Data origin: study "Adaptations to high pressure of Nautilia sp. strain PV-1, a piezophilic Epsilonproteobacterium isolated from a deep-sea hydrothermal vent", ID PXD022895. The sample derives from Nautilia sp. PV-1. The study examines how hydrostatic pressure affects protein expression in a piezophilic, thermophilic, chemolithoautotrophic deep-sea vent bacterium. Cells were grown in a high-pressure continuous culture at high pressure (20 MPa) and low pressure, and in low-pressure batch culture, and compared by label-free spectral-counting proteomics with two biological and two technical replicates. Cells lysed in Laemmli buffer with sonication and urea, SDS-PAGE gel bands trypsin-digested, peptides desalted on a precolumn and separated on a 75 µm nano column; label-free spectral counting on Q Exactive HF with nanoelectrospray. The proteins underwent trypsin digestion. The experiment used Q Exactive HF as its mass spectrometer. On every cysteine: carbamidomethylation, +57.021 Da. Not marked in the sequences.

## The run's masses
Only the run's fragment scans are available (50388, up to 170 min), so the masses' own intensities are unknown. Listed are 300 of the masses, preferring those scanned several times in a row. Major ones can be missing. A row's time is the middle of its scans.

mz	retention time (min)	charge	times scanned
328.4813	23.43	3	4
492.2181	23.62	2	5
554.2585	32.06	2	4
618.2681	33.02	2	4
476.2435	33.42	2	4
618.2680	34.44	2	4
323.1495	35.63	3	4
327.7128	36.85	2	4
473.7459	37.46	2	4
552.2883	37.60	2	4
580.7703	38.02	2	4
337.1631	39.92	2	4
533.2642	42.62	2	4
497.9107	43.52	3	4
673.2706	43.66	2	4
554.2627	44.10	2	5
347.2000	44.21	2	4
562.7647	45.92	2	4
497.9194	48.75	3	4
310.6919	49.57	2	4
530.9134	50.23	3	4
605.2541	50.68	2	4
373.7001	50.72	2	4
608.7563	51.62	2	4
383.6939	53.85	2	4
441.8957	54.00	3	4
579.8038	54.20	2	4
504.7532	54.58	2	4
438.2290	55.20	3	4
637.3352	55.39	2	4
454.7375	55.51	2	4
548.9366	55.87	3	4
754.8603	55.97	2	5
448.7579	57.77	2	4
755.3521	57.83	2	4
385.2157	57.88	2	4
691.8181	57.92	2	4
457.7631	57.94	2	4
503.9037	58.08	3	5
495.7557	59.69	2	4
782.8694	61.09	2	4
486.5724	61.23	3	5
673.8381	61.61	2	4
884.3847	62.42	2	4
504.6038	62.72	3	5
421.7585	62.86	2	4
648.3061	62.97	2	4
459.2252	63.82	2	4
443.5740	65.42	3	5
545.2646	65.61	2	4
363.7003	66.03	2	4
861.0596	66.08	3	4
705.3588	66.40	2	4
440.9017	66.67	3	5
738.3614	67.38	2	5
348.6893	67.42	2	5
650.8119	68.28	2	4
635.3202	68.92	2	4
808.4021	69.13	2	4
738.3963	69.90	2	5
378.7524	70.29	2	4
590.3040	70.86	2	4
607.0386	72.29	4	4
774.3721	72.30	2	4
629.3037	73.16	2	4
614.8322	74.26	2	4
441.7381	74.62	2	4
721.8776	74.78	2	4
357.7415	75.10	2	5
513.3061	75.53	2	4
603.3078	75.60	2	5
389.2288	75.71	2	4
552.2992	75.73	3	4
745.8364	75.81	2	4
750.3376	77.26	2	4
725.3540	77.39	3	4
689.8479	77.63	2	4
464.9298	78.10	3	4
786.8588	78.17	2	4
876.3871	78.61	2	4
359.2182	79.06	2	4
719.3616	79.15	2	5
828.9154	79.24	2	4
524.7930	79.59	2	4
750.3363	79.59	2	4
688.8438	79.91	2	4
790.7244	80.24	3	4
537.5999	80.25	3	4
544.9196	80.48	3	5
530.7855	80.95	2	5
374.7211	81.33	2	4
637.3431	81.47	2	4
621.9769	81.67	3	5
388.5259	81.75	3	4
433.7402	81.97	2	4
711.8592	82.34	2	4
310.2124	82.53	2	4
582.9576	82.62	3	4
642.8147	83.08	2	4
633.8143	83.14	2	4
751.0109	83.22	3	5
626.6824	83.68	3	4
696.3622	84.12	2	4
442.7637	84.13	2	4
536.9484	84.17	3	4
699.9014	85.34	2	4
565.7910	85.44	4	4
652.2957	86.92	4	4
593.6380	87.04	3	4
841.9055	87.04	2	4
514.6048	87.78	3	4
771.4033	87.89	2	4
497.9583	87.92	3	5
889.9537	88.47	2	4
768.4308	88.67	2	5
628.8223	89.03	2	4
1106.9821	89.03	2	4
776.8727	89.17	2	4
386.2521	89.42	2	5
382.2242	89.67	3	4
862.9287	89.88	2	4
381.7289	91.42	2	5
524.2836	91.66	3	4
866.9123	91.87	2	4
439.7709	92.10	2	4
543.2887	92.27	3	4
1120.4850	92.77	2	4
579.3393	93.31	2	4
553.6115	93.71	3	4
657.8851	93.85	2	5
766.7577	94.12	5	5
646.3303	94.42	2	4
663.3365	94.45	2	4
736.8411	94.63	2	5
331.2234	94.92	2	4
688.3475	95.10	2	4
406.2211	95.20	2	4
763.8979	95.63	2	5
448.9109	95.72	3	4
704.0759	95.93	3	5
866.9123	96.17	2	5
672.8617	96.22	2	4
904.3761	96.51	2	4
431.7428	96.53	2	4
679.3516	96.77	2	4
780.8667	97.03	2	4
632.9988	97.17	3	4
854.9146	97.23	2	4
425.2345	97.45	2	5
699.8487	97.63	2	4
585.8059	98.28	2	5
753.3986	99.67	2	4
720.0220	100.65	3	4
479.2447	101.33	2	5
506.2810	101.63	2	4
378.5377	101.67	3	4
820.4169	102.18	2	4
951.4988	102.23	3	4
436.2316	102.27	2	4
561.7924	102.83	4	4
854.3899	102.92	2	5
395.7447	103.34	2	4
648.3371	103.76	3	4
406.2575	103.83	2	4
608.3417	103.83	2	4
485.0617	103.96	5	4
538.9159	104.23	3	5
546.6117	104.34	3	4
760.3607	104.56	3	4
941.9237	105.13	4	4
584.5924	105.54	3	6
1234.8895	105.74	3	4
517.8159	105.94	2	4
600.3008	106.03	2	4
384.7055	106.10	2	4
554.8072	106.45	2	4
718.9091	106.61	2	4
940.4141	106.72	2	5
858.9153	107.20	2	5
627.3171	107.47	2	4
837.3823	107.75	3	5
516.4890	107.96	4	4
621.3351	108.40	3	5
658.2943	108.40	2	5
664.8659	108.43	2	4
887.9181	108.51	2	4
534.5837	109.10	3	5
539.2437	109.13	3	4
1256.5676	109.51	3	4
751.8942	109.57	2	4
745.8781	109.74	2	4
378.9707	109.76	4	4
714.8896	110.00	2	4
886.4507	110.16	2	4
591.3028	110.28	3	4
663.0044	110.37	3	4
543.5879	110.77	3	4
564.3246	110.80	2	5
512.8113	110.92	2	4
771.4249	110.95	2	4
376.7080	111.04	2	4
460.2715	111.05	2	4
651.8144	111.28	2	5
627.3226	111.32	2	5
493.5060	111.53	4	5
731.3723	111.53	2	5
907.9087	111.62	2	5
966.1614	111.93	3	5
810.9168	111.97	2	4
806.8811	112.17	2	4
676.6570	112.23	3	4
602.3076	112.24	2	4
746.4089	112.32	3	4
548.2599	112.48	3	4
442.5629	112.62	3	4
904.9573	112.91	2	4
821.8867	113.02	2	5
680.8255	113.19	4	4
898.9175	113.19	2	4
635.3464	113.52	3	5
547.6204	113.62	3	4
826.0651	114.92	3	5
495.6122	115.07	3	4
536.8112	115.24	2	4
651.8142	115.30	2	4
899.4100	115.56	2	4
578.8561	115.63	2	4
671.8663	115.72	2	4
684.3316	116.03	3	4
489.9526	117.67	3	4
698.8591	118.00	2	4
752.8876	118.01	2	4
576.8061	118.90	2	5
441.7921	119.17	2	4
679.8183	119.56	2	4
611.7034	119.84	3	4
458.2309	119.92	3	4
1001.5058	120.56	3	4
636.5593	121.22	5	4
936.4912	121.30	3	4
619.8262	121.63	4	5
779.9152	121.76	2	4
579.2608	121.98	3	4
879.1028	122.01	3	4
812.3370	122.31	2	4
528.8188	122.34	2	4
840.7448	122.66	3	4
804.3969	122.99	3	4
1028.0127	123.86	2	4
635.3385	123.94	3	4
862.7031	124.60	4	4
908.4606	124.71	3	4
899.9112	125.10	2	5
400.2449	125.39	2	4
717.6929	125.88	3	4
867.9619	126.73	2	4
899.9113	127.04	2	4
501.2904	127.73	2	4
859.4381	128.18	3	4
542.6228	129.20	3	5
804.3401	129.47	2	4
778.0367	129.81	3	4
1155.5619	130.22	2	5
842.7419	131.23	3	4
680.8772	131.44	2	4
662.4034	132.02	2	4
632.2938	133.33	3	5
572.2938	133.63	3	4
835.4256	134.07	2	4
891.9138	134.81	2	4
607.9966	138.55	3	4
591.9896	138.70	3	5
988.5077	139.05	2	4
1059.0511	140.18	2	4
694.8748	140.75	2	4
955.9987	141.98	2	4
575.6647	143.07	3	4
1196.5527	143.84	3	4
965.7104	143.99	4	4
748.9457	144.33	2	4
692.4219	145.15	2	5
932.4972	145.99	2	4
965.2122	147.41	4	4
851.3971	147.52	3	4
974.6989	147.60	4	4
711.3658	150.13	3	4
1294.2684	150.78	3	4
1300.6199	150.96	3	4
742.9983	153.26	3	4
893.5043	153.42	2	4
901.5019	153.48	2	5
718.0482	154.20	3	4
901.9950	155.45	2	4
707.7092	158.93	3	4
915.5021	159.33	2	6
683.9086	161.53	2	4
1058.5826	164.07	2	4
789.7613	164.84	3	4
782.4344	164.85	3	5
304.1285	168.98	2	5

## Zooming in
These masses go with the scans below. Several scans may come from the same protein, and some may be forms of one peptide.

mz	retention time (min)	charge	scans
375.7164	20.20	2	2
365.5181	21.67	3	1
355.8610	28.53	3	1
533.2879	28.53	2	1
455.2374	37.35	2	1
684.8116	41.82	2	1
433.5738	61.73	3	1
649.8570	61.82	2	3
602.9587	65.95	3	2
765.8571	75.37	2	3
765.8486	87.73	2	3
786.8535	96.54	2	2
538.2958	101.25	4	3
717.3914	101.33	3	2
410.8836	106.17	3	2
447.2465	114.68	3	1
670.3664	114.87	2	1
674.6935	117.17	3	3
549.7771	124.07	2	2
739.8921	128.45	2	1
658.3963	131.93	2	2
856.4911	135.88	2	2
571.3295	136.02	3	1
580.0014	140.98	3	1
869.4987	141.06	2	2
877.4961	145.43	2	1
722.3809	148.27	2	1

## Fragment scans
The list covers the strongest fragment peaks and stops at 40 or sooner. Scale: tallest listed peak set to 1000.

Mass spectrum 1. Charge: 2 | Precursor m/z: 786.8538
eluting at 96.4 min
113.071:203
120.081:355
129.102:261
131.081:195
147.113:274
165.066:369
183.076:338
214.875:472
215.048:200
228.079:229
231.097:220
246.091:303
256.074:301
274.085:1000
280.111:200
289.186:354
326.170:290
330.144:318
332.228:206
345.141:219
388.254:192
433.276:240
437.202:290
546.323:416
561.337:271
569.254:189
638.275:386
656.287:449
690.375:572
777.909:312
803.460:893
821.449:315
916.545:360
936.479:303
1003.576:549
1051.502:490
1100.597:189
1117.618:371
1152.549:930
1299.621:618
Ranked matches:
#1 [Acetyl]-ACFTDDFQGTVAAK	likely, 80%
Interpreted peaks:
120.081: imm. F
129.102: y(1)-H2O
147.113: y(1)
246.091: a(2)
256.074: b(2)-H2O
274.085: b(2)
289.186: y(3)
388.254: y(4)
546.323: y(6)
821.449: y(8)
936.479: y(9)
1051.502: y(10)
1152.549: y(11)
1299.621: y(12)

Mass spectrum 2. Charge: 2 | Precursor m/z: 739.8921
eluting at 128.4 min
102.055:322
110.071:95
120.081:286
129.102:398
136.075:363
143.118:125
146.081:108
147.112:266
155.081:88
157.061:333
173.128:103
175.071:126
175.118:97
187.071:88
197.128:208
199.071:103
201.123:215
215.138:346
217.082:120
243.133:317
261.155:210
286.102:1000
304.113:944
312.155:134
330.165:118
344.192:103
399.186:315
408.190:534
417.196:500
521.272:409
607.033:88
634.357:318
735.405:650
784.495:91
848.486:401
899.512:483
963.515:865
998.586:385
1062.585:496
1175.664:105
Ranked matches:
#1 SSELVDITLIM[Oxidation]NK	near certain, 99%
Interpreted peaks:
102.055: imm. E
129.102: y(1)-H2O
147.112: y(1)
157.061: b(2)-H2O
175.071: b(2)
197.128: int. IT-H2O
199.071: int. SE-H2O
215.138: int. IT
217.082: int. SE
243.133: int. EL
261.155: y(2)
286.102: b(3)-H2O
304.113: b(3)
312.155: int. SEL-H2O
330.165: int. SEL
344.192: y(3)-CH4SO
399.186: b(4)-H2O
408.190: y(3)
417.196: b(4)
521.272: y(4)
634.357: y(5)
735.405: y(6)
784.495: y(7)-CH4SO
848.486: y(7)
899.512: y(8)-CH4SO
963.515: y(8)
998.586: y(9)-CH4SO
1062.585: y(9)
1175.664: y(10)

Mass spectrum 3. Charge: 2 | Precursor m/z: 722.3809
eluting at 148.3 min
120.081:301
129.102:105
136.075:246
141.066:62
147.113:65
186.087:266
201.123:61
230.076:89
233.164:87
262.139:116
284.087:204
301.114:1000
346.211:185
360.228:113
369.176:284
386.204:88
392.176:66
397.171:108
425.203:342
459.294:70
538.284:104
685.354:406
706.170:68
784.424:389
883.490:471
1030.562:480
Ranked matches:
#1 ANDLFVVFLYDK	near certain, 99%
Interpreted peaks:
120.081: imm. F
129.102: y(1)-H2O
136.075: imm. Y
147.113: y(1)
186.087: b(2)
230.076: int. ND
262.139: y(2)
284.087: b(3)-NH3
301.114: b(3)
346.211: int. FVV
360.228: int. LFV
397.171: b(4)-NH3
425.203: y(3)
459.294: int. LFVV
538.284: y(4)
685.354: y(5)
784.424: y(6)
883.490: y(7)
1030.562: y(8)

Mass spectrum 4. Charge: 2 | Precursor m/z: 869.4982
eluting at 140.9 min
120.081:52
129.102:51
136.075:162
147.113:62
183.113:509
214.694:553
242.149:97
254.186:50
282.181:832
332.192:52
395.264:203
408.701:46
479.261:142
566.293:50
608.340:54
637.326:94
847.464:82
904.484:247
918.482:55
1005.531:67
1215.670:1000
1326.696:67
Ranked matches:
#1 [Delta:H(2)C(2)]-VGVLQPLTGPIASFGQK	very likely, 85%
Interpreted peaks:
120.081: imm. F
129.102: y(1)-H2O
147.113: y(1)
183.113: b(2)
242.149: int. LQ
254.186: a(3)
282.181: b(3)
332.192: y(3)
395.264: b(4)
479.261: y(4)
566.293: y(5)
608.340: y(12)++
637.326: y(6)
847.464: y(8)
904.484: y(9)
1005.531: y(10)
1215.670: y(12)
1326.696: y(13)-NH3

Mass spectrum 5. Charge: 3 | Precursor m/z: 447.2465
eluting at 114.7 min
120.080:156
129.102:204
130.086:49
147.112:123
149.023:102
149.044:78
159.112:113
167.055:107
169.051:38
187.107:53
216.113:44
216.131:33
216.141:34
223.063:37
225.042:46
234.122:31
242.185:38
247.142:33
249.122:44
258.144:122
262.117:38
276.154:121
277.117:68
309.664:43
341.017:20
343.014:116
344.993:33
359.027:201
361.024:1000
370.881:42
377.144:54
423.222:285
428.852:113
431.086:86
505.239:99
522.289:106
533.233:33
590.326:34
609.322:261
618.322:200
Ranked matches:
#1 IKNFDISVFEK	near certain, 99%
Interpreted peaks:
120.080: imm. F
129.102: y(1)-H2O
130.086: y(1)-NH3
147.112: y(1)
242.185: b(2)
258.144: y(2)-H2O
276.154: y(2)
309.664: b(5)++
377.144: int. NFD
423.222: y(3)
505.239: int. KNFD
522.289: y(4)
590.326: a(5)
609.322: y(5)
618.322: b(5)

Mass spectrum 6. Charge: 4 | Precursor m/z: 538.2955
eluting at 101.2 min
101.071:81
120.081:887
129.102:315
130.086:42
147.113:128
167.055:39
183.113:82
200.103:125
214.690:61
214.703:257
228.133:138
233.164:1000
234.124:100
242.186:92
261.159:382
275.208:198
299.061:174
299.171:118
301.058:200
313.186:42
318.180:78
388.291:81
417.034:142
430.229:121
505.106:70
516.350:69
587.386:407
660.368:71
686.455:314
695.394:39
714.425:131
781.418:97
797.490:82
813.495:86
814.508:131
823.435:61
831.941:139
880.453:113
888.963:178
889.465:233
Ranked matches: not identified

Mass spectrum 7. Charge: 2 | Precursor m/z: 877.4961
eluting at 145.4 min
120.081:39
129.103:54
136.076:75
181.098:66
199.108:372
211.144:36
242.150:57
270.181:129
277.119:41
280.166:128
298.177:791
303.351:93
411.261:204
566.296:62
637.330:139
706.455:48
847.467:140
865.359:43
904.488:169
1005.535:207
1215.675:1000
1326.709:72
Compared with scan 4, the neutral mass is about 16.00 Da heavier. Recurring here: that scan's y(5), y(6), y(8), y(9), y(10) and y(12). Moved by the same mass: scan 4's b(2) to 199.108, b(3) to 298.177, b(4) to 411.261.
Ranked matches:
#1 [Acetyl]-VGVLQPLTGPIASFGQK	very likely, 85%
Interpreted peaks:
120.081: imm. F
129.103: y(1)-H2O
181.098: b(2)-H2O
199.108: b(2)
211.144: int. PL
242.150: int. LQ
270.181: a(3)
280.166: b(3)-H2O
298.177: b(3)
411.261: b(4)
566.296: y(5)
637.330: y(6)
847.467: y(8)
904.488: y(9)
1005.535: y(10)
1215.675: y(12)
1326.709: y(13)-NH3

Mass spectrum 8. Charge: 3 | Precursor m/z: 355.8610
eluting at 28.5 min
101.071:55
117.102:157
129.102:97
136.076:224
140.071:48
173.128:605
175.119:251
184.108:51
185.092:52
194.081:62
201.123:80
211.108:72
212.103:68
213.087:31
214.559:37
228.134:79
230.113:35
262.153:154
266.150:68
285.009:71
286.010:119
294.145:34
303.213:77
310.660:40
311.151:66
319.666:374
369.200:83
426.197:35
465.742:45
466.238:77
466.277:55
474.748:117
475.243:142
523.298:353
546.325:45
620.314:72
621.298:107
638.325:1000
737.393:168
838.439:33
Ranked matches:
#1 VQTVN[Deamidated]GYKR	near certain, 99%
Interpreted peaks:
101.071: imm. Q
136.076: imm. Y
173.128: int. TV-CO
175.119: y(1)
201.123: int. TV
211.108: b(2)-NH3
212.103: int. QT-H2O
228.134: b(2)
230.113: int. QT
262.153: y(4)++
303.213: y(2)
311.151: y(5)-NH3++
319.666: y(5)++
369.200: y(6)++
466.277: y(3)
474.748: y(8)-H2O++
475.243: y(8)-NH3++
523.298: y(4)
621.298: y(5)-NH3
638.325: y(5)
737.393: y(6)
838.439: y(7)

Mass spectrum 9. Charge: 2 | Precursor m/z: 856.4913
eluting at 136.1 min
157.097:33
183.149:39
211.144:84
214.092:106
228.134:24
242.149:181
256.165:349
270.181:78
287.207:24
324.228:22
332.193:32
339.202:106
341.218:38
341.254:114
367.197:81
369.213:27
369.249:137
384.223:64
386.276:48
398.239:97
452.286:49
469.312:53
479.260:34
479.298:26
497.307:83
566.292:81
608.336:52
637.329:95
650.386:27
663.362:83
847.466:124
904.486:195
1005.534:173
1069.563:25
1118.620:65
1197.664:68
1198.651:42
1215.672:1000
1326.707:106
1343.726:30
Compared with scan 4, the neutral mass is about 26.01 Da lighter. The peaks in common include that scan's y(4), y(5), y(6), y(8), y(9), y(10), y(12) and y(12)++. Shifted by that mass: that scan's b(2) to 157.097, b(3) to 256.165, b(4) to 369.249.
Ranked matches:
#1 VGVLQPLTGPIASFGQK	near certain, 99%
Interpreted peaks:
157.097: b(2)
183.149: int. PL-CO
211.144: int. PL
242.149: int. LQ
256.165: b(3)
270.181: int. GVL
332.193: y(3)
339.202: int. LQP
341.218: int. VLQ
341.254: a(4)
369.213: int. PLTG
369.249: b(4)
398.239: int. GVLQ
452.286: int. LQPL
469.312: a(5)
479.260: y(4)
479.298: b(5)-H2O
497.307: b(5)
566.292: y(5)
608.336: y(12)++
637.329: y(6)
663.362: y(13)-H2O++
847.466: y(8)
904.486: y(9)
1005.534: y(10)
1118.620: y(11)
1197.664: y(12)-H2O
1198.651: y(12)-NH3
1215.672: y(12)
1326.707: y(13)-NH3
1343.726: y(13)

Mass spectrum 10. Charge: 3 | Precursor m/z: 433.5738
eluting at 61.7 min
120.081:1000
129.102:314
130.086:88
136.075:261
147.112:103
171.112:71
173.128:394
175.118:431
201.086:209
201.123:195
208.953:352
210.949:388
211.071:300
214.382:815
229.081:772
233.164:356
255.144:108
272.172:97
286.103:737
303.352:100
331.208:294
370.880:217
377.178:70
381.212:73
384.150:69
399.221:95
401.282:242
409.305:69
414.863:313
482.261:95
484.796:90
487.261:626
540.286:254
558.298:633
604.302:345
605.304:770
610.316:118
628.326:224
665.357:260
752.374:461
Ranked matches:
#1 TPTVTQIATNPR	near certain, 99%
Interpreted peaks:
171.112: a(2)
175.118: y(1)
255.144: y(2)-NH3
272.172: y(2)
381.212: b(4)-H2O
399.221: b(4)
482.261: b(5)-H2O
487.261: y(4)
540.286: y(5)-H2O
558.298: y(5)
610.316: b(6)-H2O
628.326: b(6)

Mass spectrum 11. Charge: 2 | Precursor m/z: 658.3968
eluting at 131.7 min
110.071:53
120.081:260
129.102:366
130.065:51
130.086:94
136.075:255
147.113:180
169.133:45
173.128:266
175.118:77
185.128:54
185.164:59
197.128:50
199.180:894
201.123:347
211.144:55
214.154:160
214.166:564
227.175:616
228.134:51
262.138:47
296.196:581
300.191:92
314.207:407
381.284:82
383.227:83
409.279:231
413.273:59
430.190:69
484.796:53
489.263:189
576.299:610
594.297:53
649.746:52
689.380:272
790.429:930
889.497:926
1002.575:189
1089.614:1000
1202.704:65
Ranked matches:
#1 LLSIVTISGGLDK	near certain, 99%
Interpreted peaks:
129.102: y(1)-H2O
130.086: y(1)-NH3
147.113: y(1)
173.128: int. LS-CO
199.180: a(2)
201.123: int. LS
227.175: b(2)
228.134: int. GGL
262.138: y(2)
296.196: b(3)-H2O
300.191: int. SIV
314.207: b(3)
409.279: b(4)-H2O
413.273: int. LSIV
489.263: y(5)
576.299: y(6)
689.380: y(7)
790.429: y(8)
889.497: y(9)
1002.575: y(10)
1089.614: y(11)
1202.704: y(12)

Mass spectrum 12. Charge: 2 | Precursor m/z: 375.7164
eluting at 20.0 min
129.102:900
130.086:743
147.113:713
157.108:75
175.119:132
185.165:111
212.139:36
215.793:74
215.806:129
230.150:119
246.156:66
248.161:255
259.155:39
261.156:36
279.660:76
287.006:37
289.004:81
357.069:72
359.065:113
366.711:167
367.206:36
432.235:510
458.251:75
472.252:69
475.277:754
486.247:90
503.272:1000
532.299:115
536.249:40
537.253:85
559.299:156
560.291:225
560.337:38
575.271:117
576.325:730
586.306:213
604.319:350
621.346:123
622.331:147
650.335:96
Ranked matches:
#1 RFAGATK	very likely, 90%
Interpreted peaks:
129.102: y(1)-H2O
130.086: y(1)-NH3
147.113: y(1)
230.150: y(2)-H2O
248.161: y(2)
366.711: prec-H2O++
367.206: prec-NH3++
432.235: b(4)
475.277: a(5)
486.247: b(5)-NH3
503.272: b(5)
576.325: a(6)
586.306: b(6)-H2O
604.319: b(6)

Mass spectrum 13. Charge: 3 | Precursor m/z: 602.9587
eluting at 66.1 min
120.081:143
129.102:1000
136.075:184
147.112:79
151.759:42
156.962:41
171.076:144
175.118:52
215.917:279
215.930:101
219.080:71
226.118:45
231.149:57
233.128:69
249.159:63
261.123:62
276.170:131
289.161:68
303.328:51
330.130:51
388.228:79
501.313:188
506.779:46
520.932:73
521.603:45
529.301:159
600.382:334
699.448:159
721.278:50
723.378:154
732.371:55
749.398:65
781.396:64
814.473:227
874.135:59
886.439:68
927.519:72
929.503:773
Ranked matches: unassigned

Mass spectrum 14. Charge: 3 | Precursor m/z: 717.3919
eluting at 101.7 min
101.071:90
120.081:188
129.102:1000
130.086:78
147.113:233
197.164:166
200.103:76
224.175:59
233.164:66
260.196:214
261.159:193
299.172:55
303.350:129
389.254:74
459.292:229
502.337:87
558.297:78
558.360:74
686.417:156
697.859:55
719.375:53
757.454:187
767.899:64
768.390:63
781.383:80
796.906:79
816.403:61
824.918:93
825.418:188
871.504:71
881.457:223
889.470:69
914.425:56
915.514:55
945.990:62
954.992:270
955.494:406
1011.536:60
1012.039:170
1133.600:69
Ranked matches: no confident match

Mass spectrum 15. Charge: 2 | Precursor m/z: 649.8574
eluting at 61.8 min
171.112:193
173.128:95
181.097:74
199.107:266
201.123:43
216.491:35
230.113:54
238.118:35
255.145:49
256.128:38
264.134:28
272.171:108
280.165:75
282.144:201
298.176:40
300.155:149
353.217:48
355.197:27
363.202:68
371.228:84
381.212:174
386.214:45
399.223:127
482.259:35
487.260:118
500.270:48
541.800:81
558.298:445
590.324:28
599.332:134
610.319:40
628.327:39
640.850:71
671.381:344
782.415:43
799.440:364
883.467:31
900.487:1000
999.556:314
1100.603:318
The same neutral mass as scan 10, at another charge and at about the same time. Recurring here: scan 10's b(4), b(6), y(2), y(4) and y(5).
Ranked matches:
#1 TPTVTQIATNPR	near certain, 99%
Interpreted peaks:
171.112: a(2)
173.128: int. TV-CO
181.097: b(2)-H2O
199.107: b(2)
201.123: int. TV
230.113: int. TQ
255.145: y(2)-NH3
272.171: y(2)
280.165: int. PTV-H2O
282.144: b(3)-H2O
298.176: int. PTV
300.155: b(3)
371.228: a(4)
381.212: b(4)-H2O
386.214: y(3)
399.223: b(4)
482.259: b(5)-H2O
487.260: y(4)
500.270: b(5)
541.800: y(10)-H2O++
558.298: y(5)
590.324: y(11)-H2O++
599.332: y(11)++
610.319: b(6)-H2O
628.327: b(6)
640.850: prec-H2O++
671.381: y(6)
782.415: y(7)-NH3
799.440: y(7)
883.467: y(8)-NH3
900.487: y(8)
999.556: y(9)
1100.603: y(10)

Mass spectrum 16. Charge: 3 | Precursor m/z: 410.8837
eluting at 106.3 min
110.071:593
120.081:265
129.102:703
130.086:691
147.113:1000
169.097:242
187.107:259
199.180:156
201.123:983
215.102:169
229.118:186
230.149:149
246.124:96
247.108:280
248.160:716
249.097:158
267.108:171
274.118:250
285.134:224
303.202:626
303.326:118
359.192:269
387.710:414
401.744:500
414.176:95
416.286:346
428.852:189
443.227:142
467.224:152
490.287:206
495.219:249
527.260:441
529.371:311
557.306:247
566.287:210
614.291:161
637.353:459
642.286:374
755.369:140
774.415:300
Ranked matches: no reliable match

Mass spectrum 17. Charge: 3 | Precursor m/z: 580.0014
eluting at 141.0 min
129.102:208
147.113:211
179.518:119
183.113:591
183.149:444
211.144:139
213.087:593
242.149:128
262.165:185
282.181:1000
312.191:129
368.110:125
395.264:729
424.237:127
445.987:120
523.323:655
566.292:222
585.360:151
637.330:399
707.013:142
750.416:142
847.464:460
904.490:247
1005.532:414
The same neutral mass as scan 4, in a different charge state and at about the same time. Shared peaks include that scan's b(3), b(4), y(1), y(5), y(6), y(8), y(9) and y(10).
Ranked matches:
#1 [Delta:H(2)C(2)]-VGVLQPLTGPIASFGQK	very likely, 90%
Interpreted peaks:
129.102: y(1)-H2O
147.113: y(1)
183.113: b(2)
183.149: int. PL-CO
211.144: int. PL
242.149: int. LQ
282.181: b(3)
312.191: int. PLT
395.264: b(4)
424.237: y(8)++
523.323: b(5)
566.292: y(5)
637.330: y(6)
750.416: y(7)
847.464: y(8)
904.490: y(9)
1005.532: y(10)

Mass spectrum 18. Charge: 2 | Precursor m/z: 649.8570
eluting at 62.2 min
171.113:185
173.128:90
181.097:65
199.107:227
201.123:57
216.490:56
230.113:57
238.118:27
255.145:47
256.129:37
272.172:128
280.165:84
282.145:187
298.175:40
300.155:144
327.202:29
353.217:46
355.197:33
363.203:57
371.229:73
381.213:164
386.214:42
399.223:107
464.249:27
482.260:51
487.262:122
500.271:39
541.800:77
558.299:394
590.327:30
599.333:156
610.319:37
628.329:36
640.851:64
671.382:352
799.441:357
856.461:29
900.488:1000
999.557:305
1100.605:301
The same neutral mass as scan 10, at another charge and at about the same time. Recurring here: scan 10's b(4), b(6), y(2), y(4) and y(5).
Ranked matches:
#1 TPTVTQIATNPR	near certain, 99%
Interpreted peaks:
171.113: a(2)
173.128: int. TV-CO
181.097: b(2)-H2O
199.107: b(2)
201.123: int. TV
230.113: int. TQ
255.145: y(2)-NH3
272.172: y(2)
280.165: int. PTV-H2O
282.145: b(3)-H2O
298.175: int. PTV
300.155: b(3)
371.229: a(4)
381.213: b(4)-H2O
386.214: y(3)
399.223: b(4)
482.260: b(5)-H2O
487.262: y(4)
500.271: b(5)
541.800: y(10)-H2O++
558.299: y(5)
590.327: y(11)-H2O++
599.333: y(11)++
610.319: b(6)-H2O
628.329: b(6)
640.851: prec-H2O++
671.382: y(6)
799.441: y(7)
900.488: y(8)
999.557: y(9)
1100.605: y(10)

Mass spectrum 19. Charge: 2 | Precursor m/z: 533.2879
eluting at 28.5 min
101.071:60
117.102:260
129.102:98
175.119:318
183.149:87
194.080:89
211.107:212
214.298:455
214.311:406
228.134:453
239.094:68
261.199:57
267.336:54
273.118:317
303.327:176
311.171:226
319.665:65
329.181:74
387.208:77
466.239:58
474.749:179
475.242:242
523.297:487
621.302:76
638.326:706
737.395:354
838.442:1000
The same neutral mass as scan 8, at another charge and at about the same time. Recurring here: scan 8's b(2), y(1), y(4), y(5), y(5)++, y(6) and y(7).
Ranked matches:
#1 VQTVN[Deamidated]GYKR	near certain, 99%
Interpreted peaks:
101.071: imm. Q
175.119: y(1)
211.107: b(2)-NH3
228.134: b(2)
311.171: b(3)-H2O
319.665: y(5)++
329.181: b(3)
474.749: y(8)-H2O++
475.242: y(8)-NH3++
523.297: y(4)
621.302: y(5)-NH3
638.326: y(5)
737.395: y(6)
838.442: y(7)

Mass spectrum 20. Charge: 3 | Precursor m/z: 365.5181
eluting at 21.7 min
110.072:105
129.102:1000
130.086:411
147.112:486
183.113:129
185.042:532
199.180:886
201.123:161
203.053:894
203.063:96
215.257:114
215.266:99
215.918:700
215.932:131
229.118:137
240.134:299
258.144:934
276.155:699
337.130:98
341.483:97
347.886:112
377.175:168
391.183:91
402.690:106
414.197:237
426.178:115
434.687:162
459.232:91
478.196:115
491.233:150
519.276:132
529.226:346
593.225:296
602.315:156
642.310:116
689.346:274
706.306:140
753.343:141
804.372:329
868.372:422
Ranked matches:
#1 IIDSM[Oxidation]KDEK	near certain, 99%
Interpreted peaks:
129.102: y(1)-H2O
130.086: y(1)-NH3
147.112: y(1)
199.180: a(2)
201.123: int. ID-CO
229.118: int. ID
258.144: y(2)-H2O
276.155: y(2)
377.175: y(6)++
391.183: y(3)
402.690: y(7)-CH4SO++
426.178: y(7)-NH3++
434.687: y(7)++
459.232: y(8)-CH4SO++
478.196: int. DSM[Oxidation]K
491.233: y(8)++
519.276: y(4)
602.315: y(5)-CH4SO
689.346: y(6)-CH4SO
753.343: y(6)
804.372: y(7)-CH4SO
868.372: y(7)

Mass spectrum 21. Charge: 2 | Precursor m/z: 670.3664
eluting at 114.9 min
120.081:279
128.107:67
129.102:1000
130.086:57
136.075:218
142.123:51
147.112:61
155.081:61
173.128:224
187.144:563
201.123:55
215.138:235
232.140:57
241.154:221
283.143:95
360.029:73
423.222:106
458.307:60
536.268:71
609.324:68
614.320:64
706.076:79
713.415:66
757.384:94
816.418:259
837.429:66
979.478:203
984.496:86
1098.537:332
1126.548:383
Same neutral mass as scan 5, in a different charge state and at about the same time. Shared peaks include scan 5's y(1), y(3) and y(5).
Ranked matches:
#1 IKNFDISVFEK	near certain, 99%
Interpreted peaks:
120.081: imm. F
129.102: y(1)-H2O
130.086: y(1)-NH3
147.112: y(1)
423.222: y(3)
609.324: y(5)
837.429: y(7)
984.496: y(8)
1098.537: y(9)

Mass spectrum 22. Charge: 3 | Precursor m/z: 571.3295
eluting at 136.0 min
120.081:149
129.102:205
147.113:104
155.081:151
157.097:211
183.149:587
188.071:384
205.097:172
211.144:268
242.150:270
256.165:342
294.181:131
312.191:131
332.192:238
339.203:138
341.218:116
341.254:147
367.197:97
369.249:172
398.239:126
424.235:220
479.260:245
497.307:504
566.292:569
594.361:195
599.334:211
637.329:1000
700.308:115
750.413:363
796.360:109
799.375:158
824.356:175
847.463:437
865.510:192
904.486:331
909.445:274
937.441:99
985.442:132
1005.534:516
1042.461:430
The same neutral mass as scan 9, in a different charge state and at about the same time. The peaks in common include scan 9's b(5), y(3), y(4), y(5), y(6), y(8), y(9) and y(10).
Ranked matches:
#1 VGVLQPLTGPIASFGQK	near certain, 99%
Interpreted peaks:
120.081: imm. F
129.102: a(2)
147.113: y(1)
155.081: int. GP
157.097: b(2)
183.149: int. PL-CO
205.097: int. FG
211.144: int. PL
242.150: int. LQ
256.165: b(3)
294.181: int. PLT-H2O
312.191: int. PLT
332.192: y(3)
339.203: int. LQP
341.218: int. VLQ
341.254: a(4)
367.197: y(7)-NH3++
369.249: b(4)
398.239: int. GVLQ
424.235: y(8)++
479.260: y(4)
497.307: b(5)
566.292: y(5)
594.361: b(6)
599.334: y(12)-H2O++
637.329: y(6)
750.413: y(7)
847.463: y(8)
865.510: b(9)
904.486: y(9)
1005.534: y(10)

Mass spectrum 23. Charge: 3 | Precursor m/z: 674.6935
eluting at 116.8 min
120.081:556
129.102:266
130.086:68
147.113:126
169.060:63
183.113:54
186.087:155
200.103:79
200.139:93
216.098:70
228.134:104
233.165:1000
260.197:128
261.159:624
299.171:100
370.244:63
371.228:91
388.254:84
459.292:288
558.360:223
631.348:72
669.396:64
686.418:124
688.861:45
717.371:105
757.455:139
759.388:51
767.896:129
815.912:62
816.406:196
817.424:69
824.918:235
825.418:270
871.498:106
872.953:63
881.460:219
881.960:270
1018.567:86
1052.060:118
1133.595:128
Ranked matches: no confident match

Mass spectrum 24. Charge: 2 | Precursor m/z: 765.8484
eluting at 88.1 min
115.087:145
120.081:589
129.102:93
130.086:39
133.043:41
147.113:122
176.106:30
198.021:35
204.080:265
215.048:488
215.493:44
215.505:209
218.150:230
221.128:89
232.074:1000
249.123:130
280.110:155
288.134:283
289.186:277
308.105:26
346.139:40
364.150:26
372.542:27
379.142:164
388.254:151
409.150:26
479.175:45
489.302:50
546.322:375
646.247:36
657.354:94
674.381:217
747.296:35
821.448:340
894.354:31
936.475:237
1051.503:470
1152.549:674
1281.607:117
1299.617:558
Ranked matches:
#1 ACFTDDFQGTVAAK	near certain, 99%
Interpreted peaks:
120.081: imm. F
129.102: y(1)-H2O
130.086: y(1)-NH3
133.043: imm. C(cam)
147.113: y(1)
204.080: a(2)
218.150: y(2)
221.128: int. FT-CO
232.074: b(2)
249.123: int. FT
280.110: int. CF-CO
289.186: y(3)
308.105: int. CF
346.139: int. FTD-H2O
364.150: int. FTD
379.142: b(3)
388.254: y(4)
409.150: int. CFT
479.175: int. FTDD
489.302: y(5)
546.322: y(6)
657.354: y(7)-NH3
674.381: y(7)
821.448: y(8)
936.475: y(9)
1051.503: y(10)
1152.549: y(11)
1281.607: y(12)-H2O
1299.617: y(12)

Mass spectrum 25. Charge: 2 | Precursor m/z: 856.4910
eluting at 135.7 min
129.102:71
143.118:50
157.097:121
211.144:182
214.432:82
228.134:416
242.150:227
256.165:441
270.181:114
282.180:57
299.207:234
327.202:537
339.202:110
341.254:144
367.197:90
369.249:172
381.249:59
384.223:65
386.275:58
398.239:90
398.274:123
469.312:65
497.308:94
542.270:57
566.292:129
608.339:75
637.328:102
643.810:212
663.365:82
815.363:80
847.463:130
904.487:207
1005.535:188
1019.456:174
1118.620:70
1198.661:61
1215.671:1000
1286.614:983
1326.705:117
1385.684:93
Same precursor as scan 9 and at about the same time. Recurring here: that scan's y(5), y(6), y(8), y(9), y(10), y(11), y(12) and y(12)++.
Ranked matches:
#1 VGVLQPLTGPIASFGQK	near certain, 99%
Interpreted peaks:
129.102: a(2)
157.097: b(2)
211.144: int. PL
242.150: int. LQ
256.165: b(3)
270.181: int. GVL
282.180: int. PIA
339.202: int. LQP
341.254: a(4)
369.249: b(4)
398.239: int. GVLQ
469.312: a(5)
497.308: b(5)
566.292: y(5)
608.339: y(12)++
637.328: y(6)
663.365: y(13)-H2O++
847.463: y(8)
904.487: y(9)
1005.535: y(10)
1118.620: y(11)
1215.671: y(12)
1326.705: y(13)-NH3
Apparently also in the isolation window: GVAVVPGIGFGSEGYFR, charge 2, m/z 856.44; its peaks: b(3) 228.134, b(4) 327.202, y(4) 542.270, y(7) 815.363, y(9) 1019.456, y(12) 1286.614, y(13) 1385.684

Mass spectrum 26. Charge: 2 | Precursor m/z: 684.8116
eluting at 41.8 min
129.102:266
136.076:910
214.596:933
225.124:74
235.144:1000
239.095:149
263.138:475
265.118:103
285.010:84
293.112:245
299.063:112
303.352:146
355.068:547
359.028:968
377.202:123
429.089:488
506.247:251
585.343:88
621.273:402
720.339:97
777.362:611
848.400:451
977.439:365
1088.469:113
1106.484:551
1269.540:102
Ranked matches:
#1 VYEEAGVDETEK	near certain, 99%
Interpreted peaks:
129.102: y(1)-H2O
136.076: imm. Y
235.144: a(2)
263.138: b(2)
265.118: int. YE-CO
293.112: int. YE
377.202: y(3)
506.247: y(4)
621.273: y(5)
720.339: y(6)
777.362: y(7)
848.400: y(8)
977.439: y(9)
1088.469: y(10)-H2O
1106.484: y(10)
1269.540: y(11)

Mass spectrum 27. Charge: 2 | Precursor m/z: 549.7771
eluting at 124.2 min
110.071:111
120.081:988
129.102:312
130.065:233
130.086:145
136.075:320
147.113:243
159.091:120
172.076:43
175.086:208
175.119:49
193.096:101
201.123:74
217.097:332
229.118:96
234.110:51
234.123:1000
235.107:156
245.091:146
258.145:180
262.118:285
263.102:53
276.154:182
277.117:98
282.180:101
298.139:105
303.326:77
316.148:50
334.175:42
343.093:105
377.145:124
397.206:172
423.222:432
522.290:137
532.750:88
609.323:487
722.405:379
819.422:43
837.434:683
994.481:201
Relative to scan 5, the neutral mass is about 241.18 Da lighter. The peaks in common include that scan's y(1), y(2), y(3), y(4) and y(5). Shifted by that mass: that scan's b(5) to 377.145 (b(3) here).
Ranked matches:
#1 NFDISVFEK	near certain, 99%
Interpreted peaks:
120.081: imm. F
129.102: y(1)-H2O
130.086: y(1)-NH3
147.113: y(1)
201.123: int. IS
229.118: int. DI
234.123: a(2)
235.107: int. FD-CO
245.091: b(2)-NH3
258.145: y(2)-H2O
262.118: b(2)
263.102: int. FD
276.154: y(2)
277.117: int. FE
298.139: int. DIS-H2O
316.148: int. DIS
334.175: int. SVF
377.145: b(3)
423.222: y(3)
522.290: y(4)
609.323: y(5)
722.405: y(6)
819.422: y(7)-H2O
837.434: y(7)

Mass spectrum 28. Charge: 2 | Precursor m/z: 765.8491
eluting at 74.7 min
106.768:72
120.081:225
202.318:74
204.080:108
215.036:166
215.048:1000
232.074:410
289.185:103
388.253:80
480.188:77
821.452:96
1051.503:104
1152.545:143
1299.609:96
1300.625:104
Same precursor as scan 24, but 13 min earlier. Recurring here: that scan's b(2), y(3), y(4), y(8), y(10), y(11) and y(12).
Ranked matches:
#1 ACFTDDFQGTVAAK	very likely, 90%
Interpreted peaks:
120.081: imm. F
204.080: a(2)
232.074: b(2)
289.185: y(3)
388.253: y(4)
480.188: b(4)
821.452: y(8)
1051.503: y(10)
1152.545: y(11)
1299.609: y(12)

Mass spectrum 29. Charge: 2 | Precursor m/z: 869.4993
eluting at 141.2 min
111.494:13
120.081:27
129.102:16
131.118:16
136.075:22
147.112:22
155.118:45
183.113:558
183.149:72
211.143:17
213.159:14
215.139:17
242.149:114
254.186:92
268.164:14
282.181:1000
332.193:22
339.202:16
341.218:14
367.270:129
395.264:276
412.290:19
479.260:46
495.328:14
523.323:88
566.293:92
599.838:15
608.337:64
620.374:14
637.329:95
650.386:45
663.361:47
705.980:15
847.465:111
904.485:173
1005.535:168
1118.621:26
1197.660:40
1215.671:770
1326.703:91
Same neutral mass as scan 17, at another charge and at about the same time. Shared peaks include that scan's b(4), b(5), y(1), y(5), y(6), y(8), y(9) and y(10).
Ranked matches:
#1 [Delta:H(2)C(2)]-VGVLQPLTGPIASFGQK	very likely, 90%
Interpreted peaks:
120.081: imm. F
129.102: y(1)-H2O
147.112: y(1)
155.118: a(2)
183.113: b(2)
183.149: int. PL-CO
211.143: int. PL
213.159: int. VL
215.139: int. LT
242.149: int. LQ
254.186: a(3)
268.164: int. GPI
282.181: b(3)
332.193: y(3)
339.202: int. LQP
341.218: int. VLQ
367.270: a(4)
395.264: b(4)
479.260: y(4)
495.328: a(5)
523.323: b(5)
566.293: y(5)
608.337: y(12)++
620.374: b(6)
637.329: y(6)
663.361: y(13)-H2O++
847.465: y(8)
904.485: y(9)
1005.535: y(10)
1118.621: y(11)
1197.660: y(12)-H2O
1215.671: y(12)
1326.703: y(13)-NH3

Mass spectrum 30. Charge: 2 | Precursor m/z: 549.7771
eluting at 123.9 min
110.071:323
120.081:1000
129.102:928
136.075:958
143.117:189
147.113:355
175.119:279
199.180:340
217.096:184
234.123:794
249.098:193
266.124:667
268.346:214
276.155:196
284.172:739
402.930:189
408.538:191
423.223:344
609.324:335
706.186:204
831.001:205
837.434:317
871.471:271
Same precursor as scan 27 and at about the same time. The peaks in common include scan 27's y(1), y(2), y(3), y(5) and y(7).
Ranked matches:
#1 NFDISVFEK	near certain, 99%
Interpreted peaks:
120.081: imm. F
129.102: y(1)-H2O
147.113: y(1)
234.123: a(2)
276.155: y(2)
423.223: y(3)
609.324: y(5)
837.434: y(7)

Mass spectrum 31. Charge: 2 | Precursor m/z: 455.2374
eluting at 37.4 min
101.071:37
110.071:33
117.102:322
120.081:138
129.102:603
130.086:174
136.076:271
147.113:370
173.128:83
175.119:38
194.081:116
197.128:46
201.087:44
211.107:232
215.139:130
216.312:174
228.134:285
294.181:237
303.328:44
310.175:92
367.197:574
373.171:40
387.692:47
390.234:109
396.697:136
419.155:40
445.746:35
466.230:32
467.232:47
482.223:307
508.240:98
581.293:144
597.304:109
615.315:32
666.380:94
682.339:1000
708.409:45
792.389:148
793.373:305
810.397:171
Against scan 8, this peptide measures about 156.10 Da lighter. The peaks in common include scan 8's b(2). Shifted by that mass: scan 8's y(2) to 147.113 (y(1) here), y(3) to 310.175 (y(2) here), y(4) to 367.197 (y(3) here), y(5) to 482.223 (y(4) here), y(6) to 581.293 (y(5) here).
Ranked matches:
#1 VQTVN[Deamidated]GYK	near certain, 99%
Interpreted peaks:
101.071: imm. Q
129.102: y(1)-H2O
130.086: y(1)-NH3
136.076: imm. Y
147.113: y(1)
211.107: b(2)-NH3
228.134: b(2)
310.175: y(2)
367.197: y(3)
373.171: int. TVN[Deamidated]G
396.697: y(7)-H2O++
482.223: y(4)
581.293: y(5)
682.339: y(6)
792.389: y(7)-H2O
793.373: y(7)-NH3
810.397: y(7)

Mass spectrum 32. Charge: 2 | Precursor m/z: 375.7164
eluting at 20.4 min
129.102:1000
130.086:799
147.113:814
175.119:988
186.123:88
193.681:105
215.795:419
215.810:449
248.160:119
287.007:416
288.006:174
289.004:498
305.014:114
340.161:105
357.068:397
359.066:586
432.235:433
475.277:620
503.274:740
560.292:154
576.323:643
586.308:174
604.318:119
The same precursor as scan 12 and at about the same time. The peaks in common include that scan's b(4), b(5), b(6), y(1) and y(2).
Ranked matches:
#1 RFAGATK	very likely, 85%
Interpreted peaks:
129.102: y(1)-H2O
130.086: y(1)-NH3
147.113: y(1)
248.160: y(2)
432.235: b(4)
475.277: a(5)
503.274: b(5)
576.323: a(6)
586.308: b(6)-H2O
604.318: b(6)

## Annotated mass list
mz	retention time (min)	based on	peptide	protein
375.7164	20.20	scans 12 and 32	RFAGATK	High affinity branched-chain amino acid ABC transporter, periplasmic amino acid-binding protein (B9L7B1)
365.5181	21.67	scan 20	IIDSM[Oxidation]KDEK	Uncharacterized protein (B9L5M1)
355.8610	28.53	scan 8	VQTVN[Deamidated]GYKR	High affinity branched-chain amino acid ABC transporter, periplasmic amino acid-binding protein (B9L7B1)
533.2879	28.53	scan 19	VQTVN[Deamidated]GYKR	High affinity branched-chain amino acid ABC transporter, periplasmic amino acid-binding protein (B9L7B1)
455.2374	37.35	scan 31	VQTVN[Deamidated]GYK	High affinity branched-chain amino acid ABC transporter, periplasmic amino acid-binding protein (B9L7B1)
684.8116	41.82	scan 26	VYEEAGVDETEK	Uncharacterized protein (B9L5M1)
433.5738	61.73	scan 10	TPTVTQIATNPR	High affinity branched-chain amino acid ABC transporter, periplasmic amino acid-binding protein (B9L7B1)
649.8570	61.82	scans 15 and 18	TPTVTQIATNPR	High affinity branched-chain amino acid ABC transporter, periplasmic amino acid-binding protein (B9L7B1)
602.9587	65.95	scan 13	no label	-
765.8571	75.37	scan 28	ACFTDDFQGTVAAK	High affinity branched-chain amino acid ABC transporter, periplasmic amino acid-binding protein (B9L7B1)
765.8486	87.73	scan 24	ACFTDDFQGTVAAK	High affinity branched-chain amino acid ABC transporter, periplasmic amino acid-binding protein (B9L7B1)
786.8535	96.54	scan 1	[Acetyl]-ACFTDDFQGTVAAK (uncertain)	High affinity branched-chain amino acid ABC transporter, periplasmic amino acid-binding protein (B9L7B1), if the peptide is right
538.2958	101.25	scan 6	no label	-
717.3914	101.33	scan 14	no label	-
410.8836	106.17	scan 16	no label	-
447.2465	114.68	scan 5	IKNFDISVFEK	Uncharacterized protein (B9L5M1)
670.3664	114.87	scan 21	IKNFDISVFEK	Uncharacterized protein (B9L5M1)
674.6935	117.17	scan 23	no label	-
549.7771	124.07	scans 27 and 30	NFDISVFEK	Uncharacterized protein (B9L5M1)
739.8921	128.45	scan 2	SSELVDITLIM[Oxidation]NK	Uncharacterized protein (B9L5M1)
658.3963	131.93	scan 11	LLSIVTISGGLDK	Uncharacterized protein (B9L5M1)
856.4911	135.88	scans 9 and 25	VGVLQPLTGPIASFGQK	High affinity branched-chain amino acid ABC transporter, periplasmic amino acid-binding protein (B9L7B1)
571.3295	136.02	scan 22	VGVLQPLTGPIASFGQK	High affinity branched-chain amino acid ABC transporter, periplasmic amino acid-binding protein (B9L7B1)
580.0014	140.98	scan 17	[Delta:H(2)C(2)]-VGVLQPLTGPIASFGQK	High affinity branched-chain amino acid ABC transporter, periplasmic amino acid-binding protein (B9L7B1)
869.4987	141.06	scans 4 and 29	[Delta:H(2)C(2)]-VGVLQPLTGPIASFGQK	High affinity branched-chain amino acid ABC transporter, periplasmic amino acid-binding protein (B9L7B1)
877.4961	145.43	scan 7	[Acetyl]-VGVLQPLTGPIASFGQK	High affinity branched-chain amino acid ABC transporter, periplasmic amino acid-binding protein (B9L7B1)
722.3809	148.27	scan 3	ANDLFVVFLYDK	Uncharacterized protein (B9L5M1)

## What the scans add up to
- Scans 2, 3, 5, 11, 20, 21, 26, 27 and 30: 7 peptides of Uncharacterized protein (NAMH_1266, B9L5M1, Nautilia profundicola). These scans cover residues 93-104, 111-119, 169-180, 191-203, 213-223 and 449-461 of its 522 residues.
- Scans 4, 7, 8, 9, 10, 12, 15, 17, 18, 19, 22, 24, 25, 28, 29, 31 and 32: 6 peptides of High affinity branched-chain amino acid ABC transporter, periplasmic amino acid-binding protein (NAMH_0078, B9L7B1, Nautilia profundicola). These scans cover residues 25-41, 74-82, 106-124 and 135-148 of its 379 residues. Scan 1 may belong here too.